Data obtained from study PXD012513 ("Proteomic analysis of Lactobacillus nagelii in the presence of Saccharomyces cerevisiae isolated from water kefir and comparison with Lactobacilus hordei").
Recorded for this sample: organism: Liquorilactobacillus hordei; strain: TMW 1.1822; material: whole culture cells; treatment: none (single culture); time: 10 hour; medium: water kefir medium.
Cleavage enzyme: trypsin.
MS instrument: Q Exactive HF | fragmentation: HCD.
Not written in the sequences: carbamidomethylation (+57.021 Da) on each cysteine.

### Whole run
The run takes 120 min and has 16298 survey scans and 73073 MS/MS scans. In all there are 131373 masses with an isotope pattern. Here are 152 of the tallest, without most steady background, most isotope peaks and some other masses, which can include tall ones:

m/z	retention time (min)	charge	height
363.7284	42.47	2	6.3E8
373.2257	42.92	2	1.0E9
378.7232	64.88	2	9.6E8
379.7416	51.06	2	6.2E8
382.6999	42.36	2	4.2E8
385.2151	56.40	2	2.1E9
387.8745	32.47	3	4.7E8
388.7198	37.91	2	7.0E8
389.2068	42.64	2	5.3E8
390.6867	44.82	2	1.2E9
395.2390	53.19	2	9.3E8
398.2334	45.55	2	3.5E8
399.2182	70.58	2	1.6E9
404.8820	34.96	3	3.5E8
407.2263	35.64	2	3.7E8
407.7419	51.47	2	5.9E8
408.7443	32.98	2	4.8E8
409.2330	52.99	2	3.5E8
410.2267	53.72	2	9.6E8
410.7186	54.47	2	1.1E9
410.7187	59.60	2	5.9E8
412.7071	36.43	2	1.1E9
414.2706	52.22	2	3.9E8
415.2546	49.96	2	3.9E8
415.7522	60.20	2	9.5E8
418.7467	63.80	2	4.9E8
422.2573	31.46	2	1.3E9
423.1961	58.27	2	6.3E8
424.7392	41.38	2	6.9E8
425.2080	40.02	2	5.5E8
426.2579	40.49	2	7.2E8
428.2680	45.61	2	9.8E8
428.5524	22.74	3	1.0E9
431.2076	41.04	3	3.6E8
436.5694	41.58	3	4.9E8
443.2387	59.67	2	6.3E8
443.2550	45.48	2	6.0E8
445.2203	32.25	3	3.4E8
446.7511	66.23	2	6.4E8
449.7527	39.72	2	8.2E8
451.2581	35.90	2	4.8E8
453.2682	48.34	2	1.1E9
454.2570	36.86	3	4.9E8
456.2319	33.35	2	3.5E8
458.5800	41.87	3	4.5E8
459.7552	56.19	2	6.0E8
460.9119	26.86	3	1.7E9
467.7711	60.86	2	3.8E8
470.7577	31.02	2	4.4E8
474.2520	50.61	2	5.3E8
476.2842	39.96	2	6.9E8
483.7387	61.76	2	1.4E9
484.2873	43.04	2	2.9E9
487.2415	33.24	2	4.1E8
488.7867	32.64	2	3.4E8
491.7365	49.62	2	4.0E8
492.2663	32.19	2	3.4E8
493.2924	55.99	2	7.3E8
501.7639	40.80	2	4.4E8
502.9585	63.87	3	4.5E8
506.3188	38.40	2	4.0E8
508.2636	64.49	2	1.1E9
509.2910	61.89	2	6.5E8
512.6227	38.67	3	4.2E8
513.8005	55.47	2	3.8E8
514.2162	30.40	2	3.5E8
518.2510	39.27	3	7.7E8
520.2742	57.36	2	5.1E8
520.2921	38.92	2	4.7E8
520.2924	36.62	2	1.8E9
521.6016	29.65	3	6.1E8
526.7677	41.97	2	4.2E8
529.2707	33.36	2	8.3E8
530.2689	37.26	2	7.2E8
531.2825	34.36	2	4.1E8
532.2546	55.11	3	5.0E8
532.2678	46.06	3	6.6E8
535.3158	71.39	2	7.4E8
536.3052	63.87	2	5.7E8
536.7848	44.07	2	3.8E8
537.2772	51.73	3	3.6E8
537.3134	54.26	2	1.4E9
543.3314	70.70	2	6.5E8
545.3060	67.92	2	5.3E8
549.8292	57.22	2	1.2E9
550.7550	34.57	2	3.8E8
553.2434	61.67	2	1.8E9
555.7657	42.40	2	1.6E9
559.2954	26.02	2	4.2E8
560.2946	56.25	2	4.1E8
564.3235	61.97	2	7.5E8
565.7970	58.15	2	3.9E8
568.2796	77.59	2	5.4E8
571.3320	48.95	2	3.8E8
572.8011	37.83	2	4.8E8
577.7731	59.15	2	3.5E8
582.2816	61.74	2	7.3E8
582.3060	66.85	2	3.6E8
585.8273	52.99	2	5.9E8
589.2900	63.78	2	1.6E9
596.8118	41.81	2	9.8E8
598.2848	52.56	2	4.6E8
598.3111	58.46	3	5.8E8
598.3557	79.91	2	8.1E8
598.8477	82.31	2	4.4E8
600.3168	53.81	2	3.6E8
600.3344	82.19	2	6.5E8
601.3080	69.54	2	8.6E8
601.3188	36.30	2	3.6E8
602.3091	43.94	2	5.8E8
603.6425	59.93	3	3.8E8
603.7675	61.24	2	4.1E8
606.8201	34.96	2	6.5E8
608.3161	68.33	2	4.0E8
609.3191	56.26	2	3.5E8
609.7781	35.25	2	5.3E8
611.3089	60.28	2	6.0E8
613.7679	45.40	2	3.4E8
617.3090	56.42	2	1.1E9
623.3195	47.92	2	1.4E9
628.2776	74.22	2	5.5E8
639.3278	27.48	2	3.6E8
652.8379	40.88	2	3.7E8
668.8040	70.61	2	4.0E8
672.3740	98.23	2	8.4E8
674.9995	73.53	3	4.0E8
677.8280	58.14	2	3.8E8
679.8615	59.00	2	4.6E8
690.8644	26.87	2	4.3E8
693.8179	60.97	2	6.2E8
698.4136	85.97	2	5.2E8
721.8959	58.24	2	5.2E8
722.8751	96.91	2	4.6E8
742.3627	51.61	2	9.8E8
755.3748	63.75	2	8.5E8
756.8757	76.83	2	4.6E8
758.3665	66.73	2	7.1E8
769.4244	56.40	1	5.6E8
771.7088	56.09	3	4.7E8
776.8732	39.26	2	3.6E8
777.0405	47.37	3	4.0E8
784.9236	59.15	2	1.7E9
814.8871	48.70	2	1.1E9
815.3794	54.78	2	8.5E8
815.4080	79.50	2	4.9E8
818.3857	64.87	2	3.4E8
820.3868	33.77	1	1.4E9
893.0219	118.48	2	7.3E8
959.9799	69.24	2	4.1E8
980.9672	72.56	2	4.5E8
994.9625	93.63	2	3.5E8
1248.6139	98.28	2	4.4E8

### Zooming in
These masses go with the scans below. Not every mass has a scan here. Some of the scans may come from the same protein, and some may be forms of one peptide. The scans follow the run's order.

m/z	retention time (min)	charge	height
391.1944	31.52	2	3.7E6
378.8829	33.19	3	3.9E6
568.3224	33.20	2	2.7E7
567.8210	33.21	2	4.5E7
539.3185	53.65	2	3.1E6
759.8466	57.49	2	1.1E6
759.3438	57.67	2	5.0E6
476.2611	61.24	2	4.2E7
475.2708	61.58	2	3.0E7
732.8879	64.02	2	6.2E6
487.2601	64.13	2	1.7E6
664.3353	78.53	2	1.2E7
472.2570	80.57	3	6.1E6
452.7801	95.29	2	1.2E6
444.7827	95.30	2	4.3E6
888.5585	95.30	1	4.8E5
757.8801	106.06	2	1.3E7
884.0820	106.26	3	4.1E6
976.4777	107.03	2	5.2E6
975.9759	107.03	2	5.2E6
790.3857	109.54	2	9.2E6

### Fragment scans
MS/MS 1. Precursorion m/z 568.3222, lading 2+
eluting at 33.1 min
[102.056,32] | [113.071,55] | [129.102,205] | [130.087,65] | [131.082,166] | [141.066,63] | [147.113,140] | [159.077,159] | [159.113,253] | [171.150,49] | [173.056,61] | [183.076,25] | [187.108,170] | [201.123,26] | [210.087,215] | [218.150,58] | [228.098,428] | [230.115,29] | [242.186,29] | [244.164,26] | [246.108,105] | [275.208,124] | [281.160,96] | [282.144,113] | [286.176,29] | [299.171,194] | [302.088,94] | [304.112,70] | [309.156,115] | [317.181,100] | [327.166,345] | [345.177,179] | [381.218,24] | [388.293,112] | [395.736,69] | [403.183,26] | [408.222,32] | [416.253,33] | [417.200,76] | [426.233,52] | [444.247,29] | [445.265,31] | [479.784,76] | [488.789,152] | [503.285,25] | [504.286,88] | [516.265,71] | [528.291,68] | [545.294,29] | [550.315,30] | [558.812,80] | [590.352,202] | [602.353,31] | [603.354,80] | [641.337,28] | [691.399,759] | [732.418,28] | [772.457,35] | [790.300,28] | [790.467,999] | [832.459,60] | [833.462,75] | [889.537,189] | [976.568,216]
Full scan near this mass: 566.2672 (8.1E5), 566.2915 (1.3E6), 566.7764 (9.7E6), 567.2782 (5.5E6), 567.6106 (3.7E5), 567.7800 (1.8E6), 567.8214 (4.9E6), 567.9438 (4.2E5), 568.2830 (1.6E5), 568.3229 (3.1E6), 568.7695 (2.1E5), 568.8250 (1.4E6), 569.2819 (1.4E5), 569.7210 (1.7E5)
Peak labels: y1-H2O at 129.102; y1-NH3 at 130.087; a2 at 131.082; b2-H2O at 141.066; y1 at 147.113; b2 at 159.077; internal SV-CO at 159.113; internal SV at 187.108; internal VT at 201.123; b3-H2O at 228.098; internal LK at 242.186; b3 at 246.108; y2 at 275.208; internal SVV at 286.176; internal TSD at 304.112; a4 at 317.181; b4-H2O at 327.166; b4 at 345.177; y3 at 388.293; y7++ at 395.736; internal VTSD at 403.183; a5 at 416.253; internal TSDL at 417.200; b5-H2O at 426.233; b5 at 444.247; y9-H2O++ at 479.784; y9++ at 488.789; b6 at 545.294; precursor-H2O++ at 558.812; y5 at 590.352; y6 at 691.399; y7-H2O at 772.457; y7 at 790.467; y8 at 889.537; y9 at 976.568
Peptide candidates:
* GTSVVTSDLKK as its M+1 isotope, probability 99%

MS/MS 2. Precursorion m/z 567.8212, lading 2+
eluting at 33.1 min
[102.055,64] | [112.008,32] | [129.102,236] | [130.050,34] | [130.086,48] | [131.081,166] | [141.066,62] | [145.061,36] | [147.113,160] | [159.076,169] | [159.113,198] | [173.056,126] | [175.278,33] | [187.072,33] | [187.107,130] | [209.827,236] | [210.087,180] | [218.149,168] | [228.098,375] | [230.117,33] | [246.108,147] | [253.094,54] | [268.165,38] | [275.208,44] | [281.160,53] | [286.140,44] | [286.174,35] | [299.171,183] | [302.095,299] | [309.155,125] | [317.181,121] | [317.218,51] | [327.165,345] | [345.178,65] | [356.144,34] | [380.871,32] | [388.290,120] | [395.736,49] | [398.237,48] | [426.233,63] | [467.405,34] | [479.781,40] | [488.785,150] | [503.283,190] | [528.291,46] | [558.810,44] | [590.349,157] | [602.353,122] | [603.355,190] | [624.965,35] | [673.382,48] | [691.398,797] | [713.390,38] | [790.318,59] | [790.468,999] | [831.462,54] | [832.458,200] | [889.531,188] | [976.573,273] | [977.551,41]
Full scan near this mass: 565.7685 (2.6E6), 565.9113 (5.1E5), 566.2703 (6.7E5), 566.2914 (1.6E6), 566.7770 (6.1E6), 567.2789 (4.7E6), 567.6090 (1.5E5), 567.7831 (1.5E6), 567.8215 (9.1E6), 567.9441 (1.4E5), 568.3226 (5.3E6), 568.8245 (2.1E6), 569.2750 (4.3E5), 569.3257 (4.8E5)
Peak labels: y1-H2O at 129.102; y1-NH3 at 130.086; a2 at 131.081; b2-H2O at 141.066; y1 at 147.113; b2 at 159.076; internal SV-CO at 159.113; internal SV at 187.107; b3-H2O at 228.098; b3 at 246.108; internal SVV-H2O at 268.165; y2 at 275.208; internal SVV at 286.174; a4 at 317.181; b4-H2O at 327.165; b4 at 345.178; y3 at 388.290; y7++ at 395.736; b5-H2O at 426.233; y9-H2O++ at 479.781; y9++ at 488.785; precursor-H2O++ at 558.810; y5 at 590.349; y6-H2O at 673.382; y6 at 691.398; y7 at 790.468; y8 at 889.531; y9 at 976.573
Peptide candidates:
* GTSVVTSDLKK, probability 99%

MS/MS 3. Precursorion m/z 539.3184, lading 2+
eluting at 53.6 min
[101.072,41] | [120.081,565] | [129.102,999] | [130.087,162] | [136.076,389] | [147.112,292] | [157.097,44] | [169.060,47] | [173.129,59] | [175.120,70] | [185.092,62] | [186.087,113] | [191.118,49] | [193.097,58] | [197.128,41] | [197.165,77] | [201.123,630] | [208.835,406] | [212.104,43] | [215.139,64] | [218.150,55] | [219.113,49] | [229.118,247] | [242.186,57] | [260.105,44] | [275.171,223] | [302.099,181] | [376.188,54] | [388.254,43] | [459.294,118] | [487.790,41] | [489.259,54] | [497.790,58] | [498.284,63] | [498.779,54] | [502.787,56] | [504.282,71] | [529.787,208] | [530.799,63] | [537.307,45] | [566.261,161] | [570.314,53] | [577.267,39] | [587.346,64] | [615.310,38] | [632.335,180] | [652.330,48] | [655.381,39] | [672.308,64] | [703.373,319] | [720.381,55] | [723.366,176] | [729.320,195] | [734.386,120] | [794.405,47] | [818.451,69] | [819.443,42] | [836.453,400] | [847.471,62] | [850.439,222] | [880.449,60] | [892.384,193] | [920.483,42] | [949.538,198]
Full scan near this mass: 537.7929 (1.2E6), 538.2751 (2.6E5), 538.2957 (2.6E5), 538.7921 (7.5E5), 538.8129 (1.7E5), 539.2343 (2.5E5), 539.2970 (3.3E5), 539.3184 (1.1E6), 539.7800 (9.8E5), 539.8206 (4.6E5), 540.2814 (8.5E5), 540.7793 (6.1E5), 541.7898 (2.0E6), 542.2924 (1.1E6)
Peak labels: y1-H2O at 129.102; y1-NH3 at 130.087; imm Y at 136.076; y1 at 147.112; b2 at 242.186; precursor-NH3++ at 530.799; y4 at 537.307; y5 at 652.330; b6 at 655.381; y6 at 723.366; b7 at 818.451; y7 at 836.453; y8 at 949.538
Peptide candidates:
* KLLADNYIK, probability 99%

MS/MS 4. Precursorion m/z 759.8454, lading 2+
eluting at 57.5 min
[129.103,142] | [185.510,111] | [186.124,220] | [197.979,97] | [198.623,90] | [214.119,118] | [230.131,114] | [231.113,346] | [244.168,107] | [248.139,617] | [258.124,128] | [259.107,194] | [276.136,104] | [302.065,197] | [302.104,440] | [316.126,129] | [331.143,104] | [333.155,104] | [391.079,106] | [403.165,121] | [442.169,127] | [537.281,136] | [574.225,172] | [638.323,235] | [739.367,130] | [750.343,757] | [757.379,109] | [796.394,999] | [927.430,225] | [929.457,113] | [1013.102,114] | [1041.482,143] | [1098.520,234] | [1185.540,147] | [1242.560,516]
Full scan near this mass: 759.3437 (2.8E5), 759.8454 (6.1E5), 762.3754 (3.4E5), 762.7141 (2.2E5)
Peak labels: a2 at 248.139; b2-H2O at 258.124; b2-NH3 at 259.107; b2 at 276.136; b3-NH3 at 316.126; b3 at 333.155; b4-NH3 at 403.165; y4 at 537.281; b6-NH3 at 574.225; y5 at 638.323; y6 at 739.367; precursor-H2O++ at 750.343; y7 at 796.394; y8 at 927.430; y9 at 1041.482; y10 at 1098.520; y11 at 1185.540; y12 at 1242.560
Peptide candidates:
* QFGSGNMGTTNTFR as its M+1 isotope, probability 99%

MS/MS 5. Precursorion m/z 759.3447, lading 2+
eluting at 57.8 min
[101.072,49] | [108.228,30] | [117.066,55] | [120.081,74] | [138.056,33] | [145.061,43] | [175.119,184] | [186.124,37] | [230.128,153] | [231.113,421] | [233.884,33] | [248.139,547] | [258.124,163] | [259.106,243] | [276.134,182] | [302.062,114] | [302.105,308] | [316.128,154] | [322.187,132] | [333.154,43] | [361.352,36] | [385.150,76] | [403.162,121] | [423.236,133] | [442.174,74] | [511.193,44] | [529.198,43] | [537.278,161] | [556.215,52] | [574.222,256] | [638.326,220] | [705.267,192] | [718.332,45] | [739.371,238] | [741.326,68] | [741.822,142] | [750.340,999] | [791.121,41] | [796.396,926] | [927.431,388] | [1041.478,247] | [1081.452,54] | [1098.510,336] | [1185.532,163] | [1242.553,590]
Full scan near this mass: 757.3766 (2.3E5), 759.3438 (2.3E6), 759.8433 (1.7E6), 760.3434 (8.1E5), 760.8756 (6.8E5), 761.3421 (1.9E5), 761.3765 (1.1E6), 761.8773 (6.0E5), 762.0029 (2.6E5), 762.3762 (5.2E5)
Peak labels: a1 at 101.072; internal GS-CO at 117.066; imm F at 120.081; internal GS at 145.061; y1 at 175.119; a2 at 248.139; b2-H2O at 258.124; b2-NH3 at 259.106; b2 at 276.134; b3-NH3 at 316.128; y2 at 322.187; b3 at 333.154; b4-NH3 at 403.162; y3 at 423.236; y4 at 537.278; b6-NH3 at 574.222; y5 at 638.326; b7-NH3 at 705.267; y6 at 739.371; precursor-H2O++ at 750.340; y7 at 796.396; y8 at 927.431; y9 at 1041.478; y11 at 1185.532; y12 at 1242.553
Peptide candidates:
* QFGSGNMGTTNTFR, probability 99%

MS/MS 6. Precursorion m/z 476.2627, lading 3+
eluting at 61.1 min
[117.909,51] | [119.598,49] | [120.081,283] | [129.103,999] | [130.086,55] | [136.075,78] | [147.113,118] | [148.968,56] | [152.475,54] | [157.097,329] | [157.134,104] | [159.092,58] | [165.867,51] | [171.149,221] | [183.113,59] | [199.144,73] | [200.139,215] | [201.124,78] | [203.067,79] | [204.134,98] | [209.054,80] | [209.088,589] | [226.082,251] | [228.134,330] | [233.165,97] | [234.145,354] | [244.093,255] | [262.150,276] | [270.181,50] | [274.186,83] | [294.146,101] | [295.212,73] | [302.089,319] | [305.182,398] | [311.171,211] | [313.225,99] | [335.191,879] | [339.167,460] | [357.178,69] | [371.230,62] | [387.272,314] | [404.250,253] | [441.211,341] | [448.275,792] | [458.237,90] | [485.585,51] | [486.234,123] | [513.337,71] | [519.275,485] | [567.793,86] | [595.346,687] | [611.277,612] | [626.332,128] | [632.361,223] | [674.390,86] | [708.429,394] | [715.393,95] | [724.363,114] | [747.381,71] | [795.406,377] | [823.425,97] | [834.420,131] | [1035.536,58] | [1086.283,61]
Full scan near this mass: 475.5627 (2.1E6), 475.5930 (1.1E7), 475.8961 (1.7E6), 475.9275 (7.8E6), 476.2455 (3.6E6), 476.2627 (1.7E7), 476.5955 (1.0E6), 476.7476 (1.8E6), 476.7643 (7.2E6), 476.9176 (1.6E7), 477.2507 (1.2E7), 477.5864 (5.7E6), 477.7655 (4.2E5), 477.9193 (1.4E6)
Peak labels: none made
Peptide candidates: no confident match

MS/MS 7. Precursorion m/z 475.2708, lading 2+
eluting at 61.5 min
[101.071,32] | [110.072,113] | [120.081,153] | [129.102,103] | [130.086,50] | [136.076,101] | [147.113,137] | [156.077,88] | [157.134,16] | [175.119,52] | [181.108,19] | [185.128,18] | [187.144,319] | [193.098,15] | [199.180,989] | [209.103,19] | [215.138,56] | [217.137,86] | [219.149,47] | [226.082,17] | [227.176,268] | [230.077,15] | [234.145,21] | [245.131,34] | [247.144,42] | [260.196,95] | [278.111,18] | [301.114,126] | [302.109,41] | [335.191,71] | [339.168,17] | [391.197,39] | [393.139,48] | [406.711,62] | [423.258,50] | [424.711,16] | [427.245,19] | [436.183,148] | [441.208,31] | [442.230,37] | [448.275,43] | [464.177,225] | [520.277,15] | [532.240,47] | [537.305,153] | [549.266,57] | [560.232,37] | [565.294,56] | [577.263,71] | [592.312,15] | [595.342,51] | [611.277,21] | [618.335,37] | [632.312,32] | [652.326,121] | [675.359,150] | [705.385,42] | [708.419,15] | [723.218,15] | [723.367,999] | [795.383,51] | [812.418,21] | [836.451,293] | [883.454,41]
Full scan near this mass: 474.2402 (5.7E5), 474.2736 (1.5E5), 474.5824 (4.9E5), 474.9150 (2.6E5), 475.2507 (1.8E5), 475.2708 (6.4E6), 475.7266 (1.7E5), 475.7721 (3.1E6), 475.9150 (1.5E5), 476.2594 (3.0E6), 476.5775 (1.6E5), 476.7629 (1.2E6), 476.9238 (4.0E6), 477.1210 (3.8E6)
Against scan 3, the neutral mass is about 128.10 Da lighter. Recurring here: scan 3's y1, y4, y5, y6 and y7.
Peak labels: y1-H2O at 129.102; y1-NH3 at 130.086; imm Y at 136.076; y1 at 147.113; internal LA-CO at 157.134; internal LA at 185.128; a2 at 199.180; b2 at 227.176; internal DN at 230.077; y2 at 260.196; internal NY at 278.111; internal ADN at 301.114; internal NYI at 391.197; internal DNY at 393.139; y3 at 423.258; internal ADNY at 464.177; y4-NH3 at 520.277; y4 at 537.305; y5 at 652.326; y6 at 723.367; y7 at 836.451
Peptide candidates:
* LLADNYIK, probability 99%

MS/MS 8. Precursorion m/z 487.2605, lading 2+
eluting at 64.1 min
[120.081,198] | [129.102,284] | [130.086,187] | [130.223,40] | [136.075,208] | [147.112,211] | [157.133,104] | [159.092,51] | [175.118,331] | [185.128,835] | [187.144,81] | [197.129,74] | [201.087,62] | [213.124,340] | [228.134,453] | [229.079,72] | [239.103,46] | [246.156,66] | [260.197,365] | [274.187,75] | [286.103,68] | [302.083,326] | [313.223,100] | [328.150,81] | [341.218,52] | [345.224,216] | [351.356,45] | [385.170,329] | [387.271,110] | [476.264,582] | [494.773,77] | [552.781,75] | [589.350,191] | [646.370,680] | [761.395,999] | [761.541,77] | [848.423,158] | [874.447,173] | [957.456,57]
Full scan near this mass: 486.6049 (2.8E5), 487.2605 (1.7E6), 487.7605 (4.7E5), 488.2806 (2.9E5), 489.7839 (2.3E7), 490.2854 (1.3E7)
Peak labels: none made
Peptide candidates: no confident match

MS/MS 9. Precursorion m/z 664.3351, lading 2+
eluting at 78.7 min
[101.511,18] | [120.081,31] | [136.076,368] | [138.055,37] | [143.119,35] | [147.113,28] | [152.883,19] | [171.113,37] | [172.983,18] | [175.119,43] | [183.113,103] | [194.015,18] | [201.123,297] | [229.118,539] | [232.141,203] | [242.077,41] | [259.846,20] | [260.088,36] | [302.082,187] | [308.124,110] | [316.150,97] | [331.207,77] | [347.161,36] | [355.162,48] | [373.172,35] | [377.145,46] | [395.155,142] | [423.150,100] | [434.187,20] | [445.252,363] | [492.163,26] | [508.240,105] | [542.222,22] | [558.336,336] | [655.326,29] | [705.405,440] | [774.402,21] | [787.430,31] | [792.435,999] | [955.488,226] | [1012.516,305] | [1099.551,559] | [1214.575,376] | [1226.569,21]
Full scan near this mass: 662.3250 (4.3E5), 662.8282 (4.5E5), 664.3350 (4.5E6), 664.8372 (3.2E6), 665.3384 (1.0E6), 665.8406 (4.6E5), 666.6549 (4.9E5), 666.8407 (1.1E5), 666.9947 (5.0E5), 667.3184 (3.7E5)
Peak labels: imm F at 120.081; imm Y at 136.076; y1 at 175.119; a2 at 201.123; b2 at 229.118; y2 at 232.141; internal DSG-H2O at 242.077; internal DSG at 260.088; internal SGY at 308.124; b3 at 316.150; y3 at 331.207; b4-H2O at 355.162; b4 at 373.172; internal SGYS at 395.155; internal DSGY at 423.150; y4 at 445.252; y5 at 558.336; precursor-H2O++ at 655.326; y6 at 705.405; y7 at 792.435; y9 at 1012.516; y10 at 1099.551; y11 at 1214.575
Peptide candidates:
* IDSGYSFINVGR, probability 99%

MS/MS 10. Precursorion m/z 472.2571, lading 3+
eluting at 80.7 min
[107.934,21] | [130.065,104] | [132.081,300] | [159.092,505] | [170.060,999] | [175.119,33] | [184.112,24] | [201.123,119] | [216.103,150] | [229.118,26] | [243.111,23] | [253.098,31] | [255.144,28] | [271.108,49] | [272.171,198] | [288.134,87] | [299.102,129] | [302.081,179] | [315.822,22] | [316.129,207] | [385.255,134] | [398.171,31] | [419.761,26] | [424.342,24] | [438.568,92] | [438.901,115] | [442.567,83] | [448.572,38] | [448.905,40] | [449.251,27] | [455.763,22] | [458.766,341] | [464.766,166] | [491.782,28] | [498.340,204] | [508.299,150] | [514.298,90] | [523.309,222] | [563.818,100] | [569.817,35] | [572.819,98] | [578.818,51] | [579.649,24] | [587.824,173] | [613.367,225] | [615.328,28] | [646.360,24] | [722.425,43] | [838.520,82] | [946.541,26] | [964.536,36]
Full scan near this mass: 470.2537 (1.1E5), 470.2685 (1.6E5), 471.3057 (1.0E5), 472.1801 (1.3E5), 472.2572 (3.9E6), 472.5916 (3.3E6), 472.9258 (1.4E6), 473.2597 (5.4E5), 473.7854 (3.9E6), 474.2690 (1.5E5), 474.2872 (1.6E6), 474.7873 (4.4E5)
Peak labels: none made
Peptide candidates: no reliable match

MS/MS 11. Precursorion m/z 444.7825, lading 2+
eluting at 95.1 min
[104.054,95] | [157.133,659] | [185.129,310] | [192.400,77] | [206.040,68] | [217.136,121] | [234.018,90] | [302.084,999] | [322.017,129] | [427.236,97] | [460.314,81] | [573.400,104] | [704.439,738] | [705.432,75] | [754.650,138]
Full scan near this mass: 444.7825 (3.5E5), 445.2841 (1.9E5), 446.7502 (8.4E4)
Peak labels: imm M at 104.054; a2 at 157.133; b2 at 185.129; y4 at 460.314; y5 at 573.400; y6 at 704.439
Peptide candidates:
* ALMLLSLK, probability 90%

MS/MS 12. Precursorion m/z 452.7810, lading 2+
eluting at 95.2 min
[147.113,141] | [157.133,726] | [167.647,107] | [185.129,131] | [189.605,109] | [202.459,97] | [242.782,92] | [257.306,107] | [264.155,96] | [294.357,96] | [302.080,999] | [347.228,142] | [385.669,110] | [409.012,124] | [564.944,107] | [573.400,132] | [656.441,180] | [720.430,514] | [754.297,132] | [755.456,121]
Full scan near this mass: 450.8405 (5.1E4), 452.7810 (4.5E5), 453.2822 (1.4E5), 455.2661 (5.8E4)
Compared with scan 11, this peptide measures about 16.00 Da heavier. The peaks in common include that scan's b2 and y5. Moved by the same mass: scan 11's y6 to 720.430.
Peak labels: y1 at 147.113; a2 at 157.133; b2 at 185.129; y3 at 347.228; y5 at 573.400; y6 at 720.430
Peptide candidates:
* ALM(ox)LLSLK, probability 98%

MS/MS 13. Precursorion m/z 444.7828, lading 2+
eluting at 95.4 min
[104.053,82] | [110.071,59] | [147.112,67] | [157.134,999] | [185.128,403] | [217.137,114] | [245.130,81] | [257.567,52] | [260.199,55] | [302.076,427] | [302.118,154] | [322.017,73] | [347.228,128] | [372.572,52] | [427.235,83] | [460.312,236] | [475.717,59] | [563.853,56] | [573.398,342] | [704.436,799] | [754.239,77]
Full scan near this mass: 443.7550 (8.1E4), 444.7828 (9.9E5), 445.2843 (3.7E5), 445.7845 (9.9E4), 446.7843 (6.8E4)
The same precursor as scan 11 and at about the same time. The peaks in common include that scan's b2, y4, y5 and y6.
Peak labels: imm M at 104.053; y1 at 147.112; a2 at 157.134; b2 at 185.128; internal LM-CO at 217.137; internal LM at 245.130; y2 at 260.199; y3 at 347.228; y4 at 460.312; y5 at 573.398; y6 at 704.436
Peptide candidates:
* ALMLLSLK, probability 99%

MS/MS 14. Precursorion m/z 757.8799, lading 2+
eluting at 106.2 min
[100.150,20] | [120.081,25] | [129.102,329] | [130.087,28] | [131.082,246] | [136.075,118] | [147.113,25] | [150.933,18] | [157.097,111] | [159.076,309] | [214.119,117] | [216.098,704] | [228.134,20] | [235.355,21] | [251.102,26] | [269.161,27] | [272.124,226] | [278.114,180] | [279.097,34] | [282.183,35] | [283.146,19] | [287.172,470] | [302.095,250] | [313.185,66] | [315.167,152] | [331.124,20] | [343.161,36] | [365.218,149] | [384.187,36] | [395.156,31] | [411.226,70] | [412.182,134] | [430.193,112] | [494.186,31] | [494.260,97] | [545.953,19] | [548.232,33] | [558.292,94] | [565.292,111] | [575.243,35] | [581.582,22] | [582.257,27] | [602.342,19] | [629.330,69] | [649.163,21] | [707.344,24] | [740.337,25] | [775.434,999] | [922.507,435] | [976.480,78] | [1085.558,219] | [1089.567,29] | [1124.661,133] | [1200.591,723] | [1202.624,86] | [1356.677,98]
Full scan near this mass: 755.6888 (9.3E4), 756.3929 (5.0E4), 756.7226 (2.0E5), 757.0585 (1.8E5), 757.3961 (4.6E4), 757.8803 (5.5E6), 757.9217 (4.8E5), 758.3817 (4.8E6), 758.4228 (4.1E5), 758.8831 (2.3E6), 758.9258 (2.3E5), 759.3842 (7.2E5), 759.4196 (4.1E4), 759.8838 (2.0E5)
Peak labels: imm F at 120.081; y1-H2O at 129.102; y1-NH3 at 130.087; a2 at 131.082; imm Y at 136.075; y1 at 147.113; internal GV at 157.097; b2 at 159.076; b3 at 216.098; internal AGV at 228.134; internal DY-CO at 251.102; internal GVD at 272.124; internal DY at 279.097; internal PLA at 282.183; a4 at 287.172; b4 at 315.167; internal AGVD at 343.161; y3 at 365.218; internal PLAE at 411.226; b5-H2O at 412.182; b5 at 430.193; y4 at 494.260; internal PLAEF at 558.292; y5 at 565.292; b6-H2O at 575.243; internal PLAEFA at 629.330; y7 at 775.434; y8 at 922.507; y9 at 1085.558; y10 at 1200.591; y12 at 1356.677
Peptide candidates:
* SAGVDYFPLAEFAK, probability 99%

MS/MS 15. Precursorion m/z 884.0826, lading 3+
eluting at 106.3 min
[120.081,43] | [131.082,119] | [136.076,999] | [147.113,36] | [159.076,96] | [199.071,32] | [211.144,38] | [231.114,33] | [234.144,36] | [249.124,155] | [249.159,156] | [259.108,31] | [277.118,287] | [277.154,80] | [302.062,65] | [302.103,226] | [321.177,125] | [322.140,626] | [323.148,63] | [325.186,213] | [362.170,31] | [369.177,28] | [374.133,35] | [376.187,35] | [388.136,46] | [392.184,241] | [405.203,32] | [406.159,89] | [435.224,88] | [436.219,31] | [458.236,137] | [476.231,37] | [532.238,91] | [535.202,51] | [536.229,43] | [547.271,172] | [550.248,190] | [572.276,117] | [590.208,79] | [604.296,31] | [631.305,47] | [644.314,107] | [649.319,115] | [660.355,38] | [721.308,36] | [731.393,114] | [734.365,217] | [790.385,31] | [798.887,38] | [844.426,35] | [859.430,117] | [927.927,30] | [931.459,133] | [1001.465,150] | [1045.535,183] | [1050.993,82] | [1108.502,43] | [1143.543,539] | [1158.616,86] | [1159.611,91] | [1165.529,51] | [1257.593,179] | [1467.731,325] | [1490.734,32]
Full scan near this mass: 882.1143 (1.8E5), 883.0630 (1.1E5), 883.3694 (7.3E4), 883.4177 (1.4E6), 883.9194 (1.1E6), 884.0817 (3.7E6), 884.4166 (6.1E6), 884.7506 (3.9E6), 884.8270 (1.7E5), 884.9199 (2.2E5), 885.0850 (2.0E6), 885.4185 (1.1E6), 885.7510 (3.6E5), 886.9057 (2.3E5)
Peak labels: imm F at 120.081; a2 at 131.082; imm Y at 136.076; y1 at 147.113; b2 at 159.076; internal PL at 211.144; y2 at 234.144; internal FE-CO at 249.124; internal YL-CO at 249.159; internal FE-H2O at 259.108; internal FE at 277.118; internal YL at 277.154; y3 at 321.177; b3 at 322.140; internal PLN at 325.186; internal DVF at 362.170; internal VFE at 376.187; internal EEE at 388.136; internal YLD at 392.184; internal FEE at 406.159; b4 at 435.224; y4 at 458.236; b5-H2O at 532.238; internal FEEE at 535.202; b5 at 550.248; y10++ at 572.276; b6-H2O at 631.305; y5 at 644.314; b6 at 649.319; y13++ at 734.365; y14++ at 798.887; y7 at 844.426; y16++ at 927.927; y8 at 931.459; y17++ at 1001.465; y18++ at 1050.993; y19++ at 1108.502; y10 at 1143.543; b20++ at 1165.529; y11 at 1257.593; y13 at 1467.731
Peptide candidates:
* SAYLDVFEEEPLNPDSSLWHSSK, probability 99%

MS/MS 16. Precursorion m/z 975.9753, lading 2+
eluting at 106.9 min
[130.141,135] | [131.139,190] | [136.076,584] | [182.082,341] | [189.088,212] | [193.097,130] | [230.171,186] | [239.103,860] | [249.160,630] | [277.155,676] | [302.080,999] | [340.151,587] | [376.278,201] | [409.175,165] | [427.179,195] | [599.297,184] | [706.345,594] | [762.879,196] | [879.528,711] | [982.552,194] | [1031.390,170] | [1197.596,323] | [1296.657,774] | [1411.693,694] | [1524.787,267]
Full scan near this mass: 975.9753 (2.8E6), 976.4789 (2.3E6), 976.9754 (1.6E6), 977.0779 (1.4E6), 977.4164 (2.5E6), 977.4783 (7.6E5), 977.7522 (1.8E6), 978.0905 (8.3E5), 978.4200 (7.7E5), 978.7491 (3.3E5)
Peak labels: imm Y at 136.076; y1 at 182.082; internal ST at 189.088; y2 at 239.103; a2 at 249.160; b2 at 277.155; y3 at 340.151; y4-H2O at 409.175; y4 at 427.179; b10++ at 599.297; b12++ at 706.345; b13++ at 762.879; b10 at 1197.596; b11 at 1296.657; b12 at 1411.693; b13 at 1524.787
Peptide candidates:
* YLANEELHNLVDLSTGY, probability 99%

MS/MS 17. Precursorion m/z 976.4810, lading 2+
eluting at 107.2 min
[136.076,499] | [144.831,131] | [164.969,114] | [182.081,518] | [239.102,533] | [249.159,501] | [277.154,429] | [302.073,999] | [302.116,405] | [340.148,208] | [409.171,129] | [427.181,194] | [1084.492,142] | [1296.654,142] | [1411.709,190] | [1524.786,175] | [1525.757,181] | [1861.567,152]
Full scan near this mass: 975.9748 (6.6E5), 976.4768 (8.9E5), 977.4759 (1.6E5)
Peak labels: imm Y at 136.076; y1 at 182.081; y2 at 239.102; a2 at 249.159; b2 at 277.154; y3 at 340.148; y4-H2O at 409.171; y4 at 427.181; b9 at 1084.492; b11 at 1296.654; b13 at 1524.786
Peptide candidates:
* YLANEELHNLVDLSTGY as its M+1 isotope, probability 99%

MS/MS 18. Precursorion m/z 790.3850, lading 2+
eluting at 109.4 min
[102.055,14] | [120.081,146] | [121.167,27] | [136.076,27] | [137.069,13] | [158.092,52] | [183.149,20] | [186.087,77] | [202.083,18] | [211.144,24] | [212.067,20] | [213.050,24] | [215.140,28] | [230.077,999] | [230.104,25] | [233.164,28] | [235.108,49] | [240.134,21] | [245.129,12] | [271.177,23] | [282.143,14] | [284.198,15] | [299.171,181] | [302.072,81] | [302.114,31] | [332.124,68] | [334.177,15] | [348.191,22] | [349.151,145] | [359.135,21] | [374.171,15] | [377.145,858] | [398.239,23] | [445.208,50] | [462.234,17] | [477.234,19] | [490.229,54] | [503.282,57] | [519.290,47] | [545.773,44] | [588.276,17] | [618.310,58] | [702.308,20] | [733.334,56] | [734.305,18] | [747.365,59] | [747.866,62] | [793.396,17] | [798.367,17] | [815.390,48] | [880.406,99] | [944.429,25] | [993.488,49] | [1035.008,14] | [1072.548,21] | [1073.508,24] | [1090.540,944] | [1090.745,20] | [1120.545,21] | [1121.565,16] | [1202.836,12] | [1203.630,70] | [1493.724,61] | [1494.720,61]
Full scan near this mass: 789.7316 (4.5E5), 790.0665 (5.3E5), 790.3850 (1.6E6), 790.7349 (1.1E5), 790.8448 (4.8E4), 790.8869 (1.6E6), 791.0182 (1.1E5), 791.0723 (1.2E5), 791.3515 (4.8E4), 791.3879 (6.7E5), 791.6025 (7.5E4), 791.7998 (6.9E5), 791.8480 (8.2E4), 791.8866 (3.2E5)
Peak labels: imm E at 102.055; imm F at 120.081; internal LP-CO at 183.149; a2 at 202.083; internal LP at 211.144; b2-H2O at 212.067; b2-NH3 at 213.050; b2 at 230.077; a3 at 349.151; b3-H2O at 359.135; b3 at 377.145; a4 at 462.234; b4 at 490.229; y4 at 503.282; y9++ at 545.773; y5 at 618.310; internal PLFDDN at 702.308; y6 at 733.334; y7 at 880.406; y8 at 993.488; y9-NH3 at 1073.508; y9 at 1090.540; y10 at 1203.630
Peptide candidates:
* DNFLPLFDDNLEK, probability 99%
Apparently also in the isolation window: NALVAYLEPFESQLSADSKER (3+), giving b2 at 186.087; b3 at 299.171; b4 at 398.239; y4 at 519.290; y13 at 1493.724

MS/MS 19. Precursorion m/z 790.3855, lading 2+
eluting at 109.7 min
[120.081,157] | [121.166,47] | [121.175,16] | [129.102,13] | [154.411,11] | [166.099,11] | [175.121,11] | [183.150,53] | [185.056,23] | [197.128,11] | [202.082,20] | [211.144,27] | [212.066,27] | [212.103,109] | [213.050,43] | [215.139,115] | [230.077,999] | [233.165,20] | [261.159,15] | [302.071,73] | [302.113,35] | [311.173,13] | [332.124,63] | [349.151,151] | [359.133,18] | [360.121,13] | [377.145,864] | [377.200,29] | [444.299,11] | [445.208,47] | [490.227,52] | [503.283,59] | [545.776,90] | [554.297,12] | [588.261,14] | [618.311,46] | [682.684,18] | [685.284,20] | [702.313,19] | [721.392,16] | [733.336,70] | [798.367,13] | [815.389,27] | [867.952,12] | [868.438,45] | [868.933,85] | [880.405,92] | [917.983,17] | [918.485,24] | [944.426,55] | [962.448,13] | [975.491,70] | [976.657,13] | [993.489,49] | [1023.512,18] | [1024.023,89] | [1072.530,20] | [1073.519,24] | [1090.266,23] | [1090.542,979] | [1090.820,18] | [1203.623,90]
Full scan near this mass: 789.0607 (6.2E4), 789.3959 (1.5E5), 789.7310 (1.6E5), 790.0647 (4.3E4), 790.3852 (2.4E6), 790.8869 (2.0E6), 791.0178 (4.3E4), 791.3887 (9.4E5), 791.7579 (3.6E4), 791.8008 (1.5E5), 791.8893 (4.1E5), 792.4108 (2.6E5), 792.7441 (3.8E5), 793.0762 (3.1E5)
Same precursor as scan 18 and at about the same time. Recurring here: scan 18's y4, y5, y6, y7, y8, y9, y9++ and y10.
Peak labels: imm F at 120.081; y1-H2O at 129.102; internal LP-CO at 183.150; a2 at 202.082; internal LP at 211.144; b2-H2O at 212.066; b2-NH3 at 213.050; b2 at 230.077; internal FL-CO at 233.165; internal FL at 261.159; a3 at 349.151; b3-H2O at 359.133; b3-NH3 at 360.121; b3 at 377.145; b4 at 490.227; y4 at 503.283; y9++ at 545.776; y5 at 618.311; internal PLFDDN at 702.313; y6 at 733.336; y7 at 880.405; y8 at 993.489; y9-H2O at 1072.530; y9-NH3 at 1073.519; y9 at 1090.542; y10 at 1203.623
Peptide candidates:
* DNFLPLFDDNLEK, probability 99%

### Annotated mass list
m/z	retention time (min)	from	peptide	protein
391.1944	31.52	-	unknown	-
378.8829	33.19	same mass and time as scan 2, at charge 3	GTSVVTSDLKK	Phosphoglycerate dehydrogenase (A0A3S6QNG4)
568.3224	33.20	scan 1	GTSVVTSDLKK as its M+1 isotope	Phosphoglycerate dehydrogenase (A0A3S6QNG4)
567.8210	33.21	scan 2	GTSVVTSDLKK	Phosphoglycerate dehydrogenase (A0A3S6QNG4)
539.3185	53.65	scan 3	KLLADNYIK	Phosphoglycerate dehydrogenase (A0A3S6QNG4)
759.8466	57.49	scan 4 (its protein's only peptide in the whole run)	QFGSGNMGTTNTFR as its M+1 isotope	plsY (rests on one peptide)
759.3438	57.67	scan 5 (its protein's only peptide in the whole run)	QFGSGNMGTTNTFR	plsY (rests on one peptide)
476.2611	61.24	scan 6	unknown	-
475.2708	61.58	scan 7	LLADNYIK	Phosphoglycerate dehydrogenase (A0A3S6QNG4)
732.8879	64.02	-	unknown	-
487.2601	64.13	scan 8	unknown	-
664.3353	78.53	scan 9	IDSGYSFINVGR	Phosphoglycerate dehydrogenase (A0A3S6QNG4)
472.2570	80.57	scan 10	unknown	-
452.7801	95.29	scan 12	ALM(ox)LLSLK	Phosphoglycerate dehydrogenase (A0A3S6QNG4)
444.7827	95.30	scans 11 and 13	ALMLLSLK	Phosphoglycerate dehydrogenase (A0A3S6QNG4)
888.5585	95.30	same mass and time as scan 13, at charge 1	ALMLLSLK	Phosphoglycerate dehydrogenase (A0A3S6QNG4)
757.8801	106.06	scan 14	SAGVDYFPLAEFAK	Phosphoglycerate dehydrogenase (A0A3S6QNG4)
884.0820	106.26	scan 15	SAYLDVFEEEPLNPDSSLWHSSK	Phosphoglycerate dehydrogenase (A0A3S6QNG4)
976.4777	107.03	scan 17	YLANEELHNLVDLSTGY as its M+1 isotope	Phosphoglycerate dehydrogenase (A0A3S6QNG4)
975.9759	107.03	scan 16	YLANEELHNLVDLSTGY	Phosphoglycerate dehydrogenase (A0A3S6QNG4)
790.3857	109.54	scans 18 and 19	DNFLPLFDDNLEK	Phosphoglycerate dehydrogenase (A0A3S6QNG4)

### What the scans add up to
- Scans 1, 2, 3, 7, 9, 11, 12, 13, 14, 15, 16, 17, 18 and 19: 9 peptides of Phosphoglycerate dehydrogenase (BSQ49_04515, A0A3S6QNG4, Liquorilactobacillus hordei). These scans cover residues 4-11, 64-77, 213-266 and 282-311 of its 311 residues.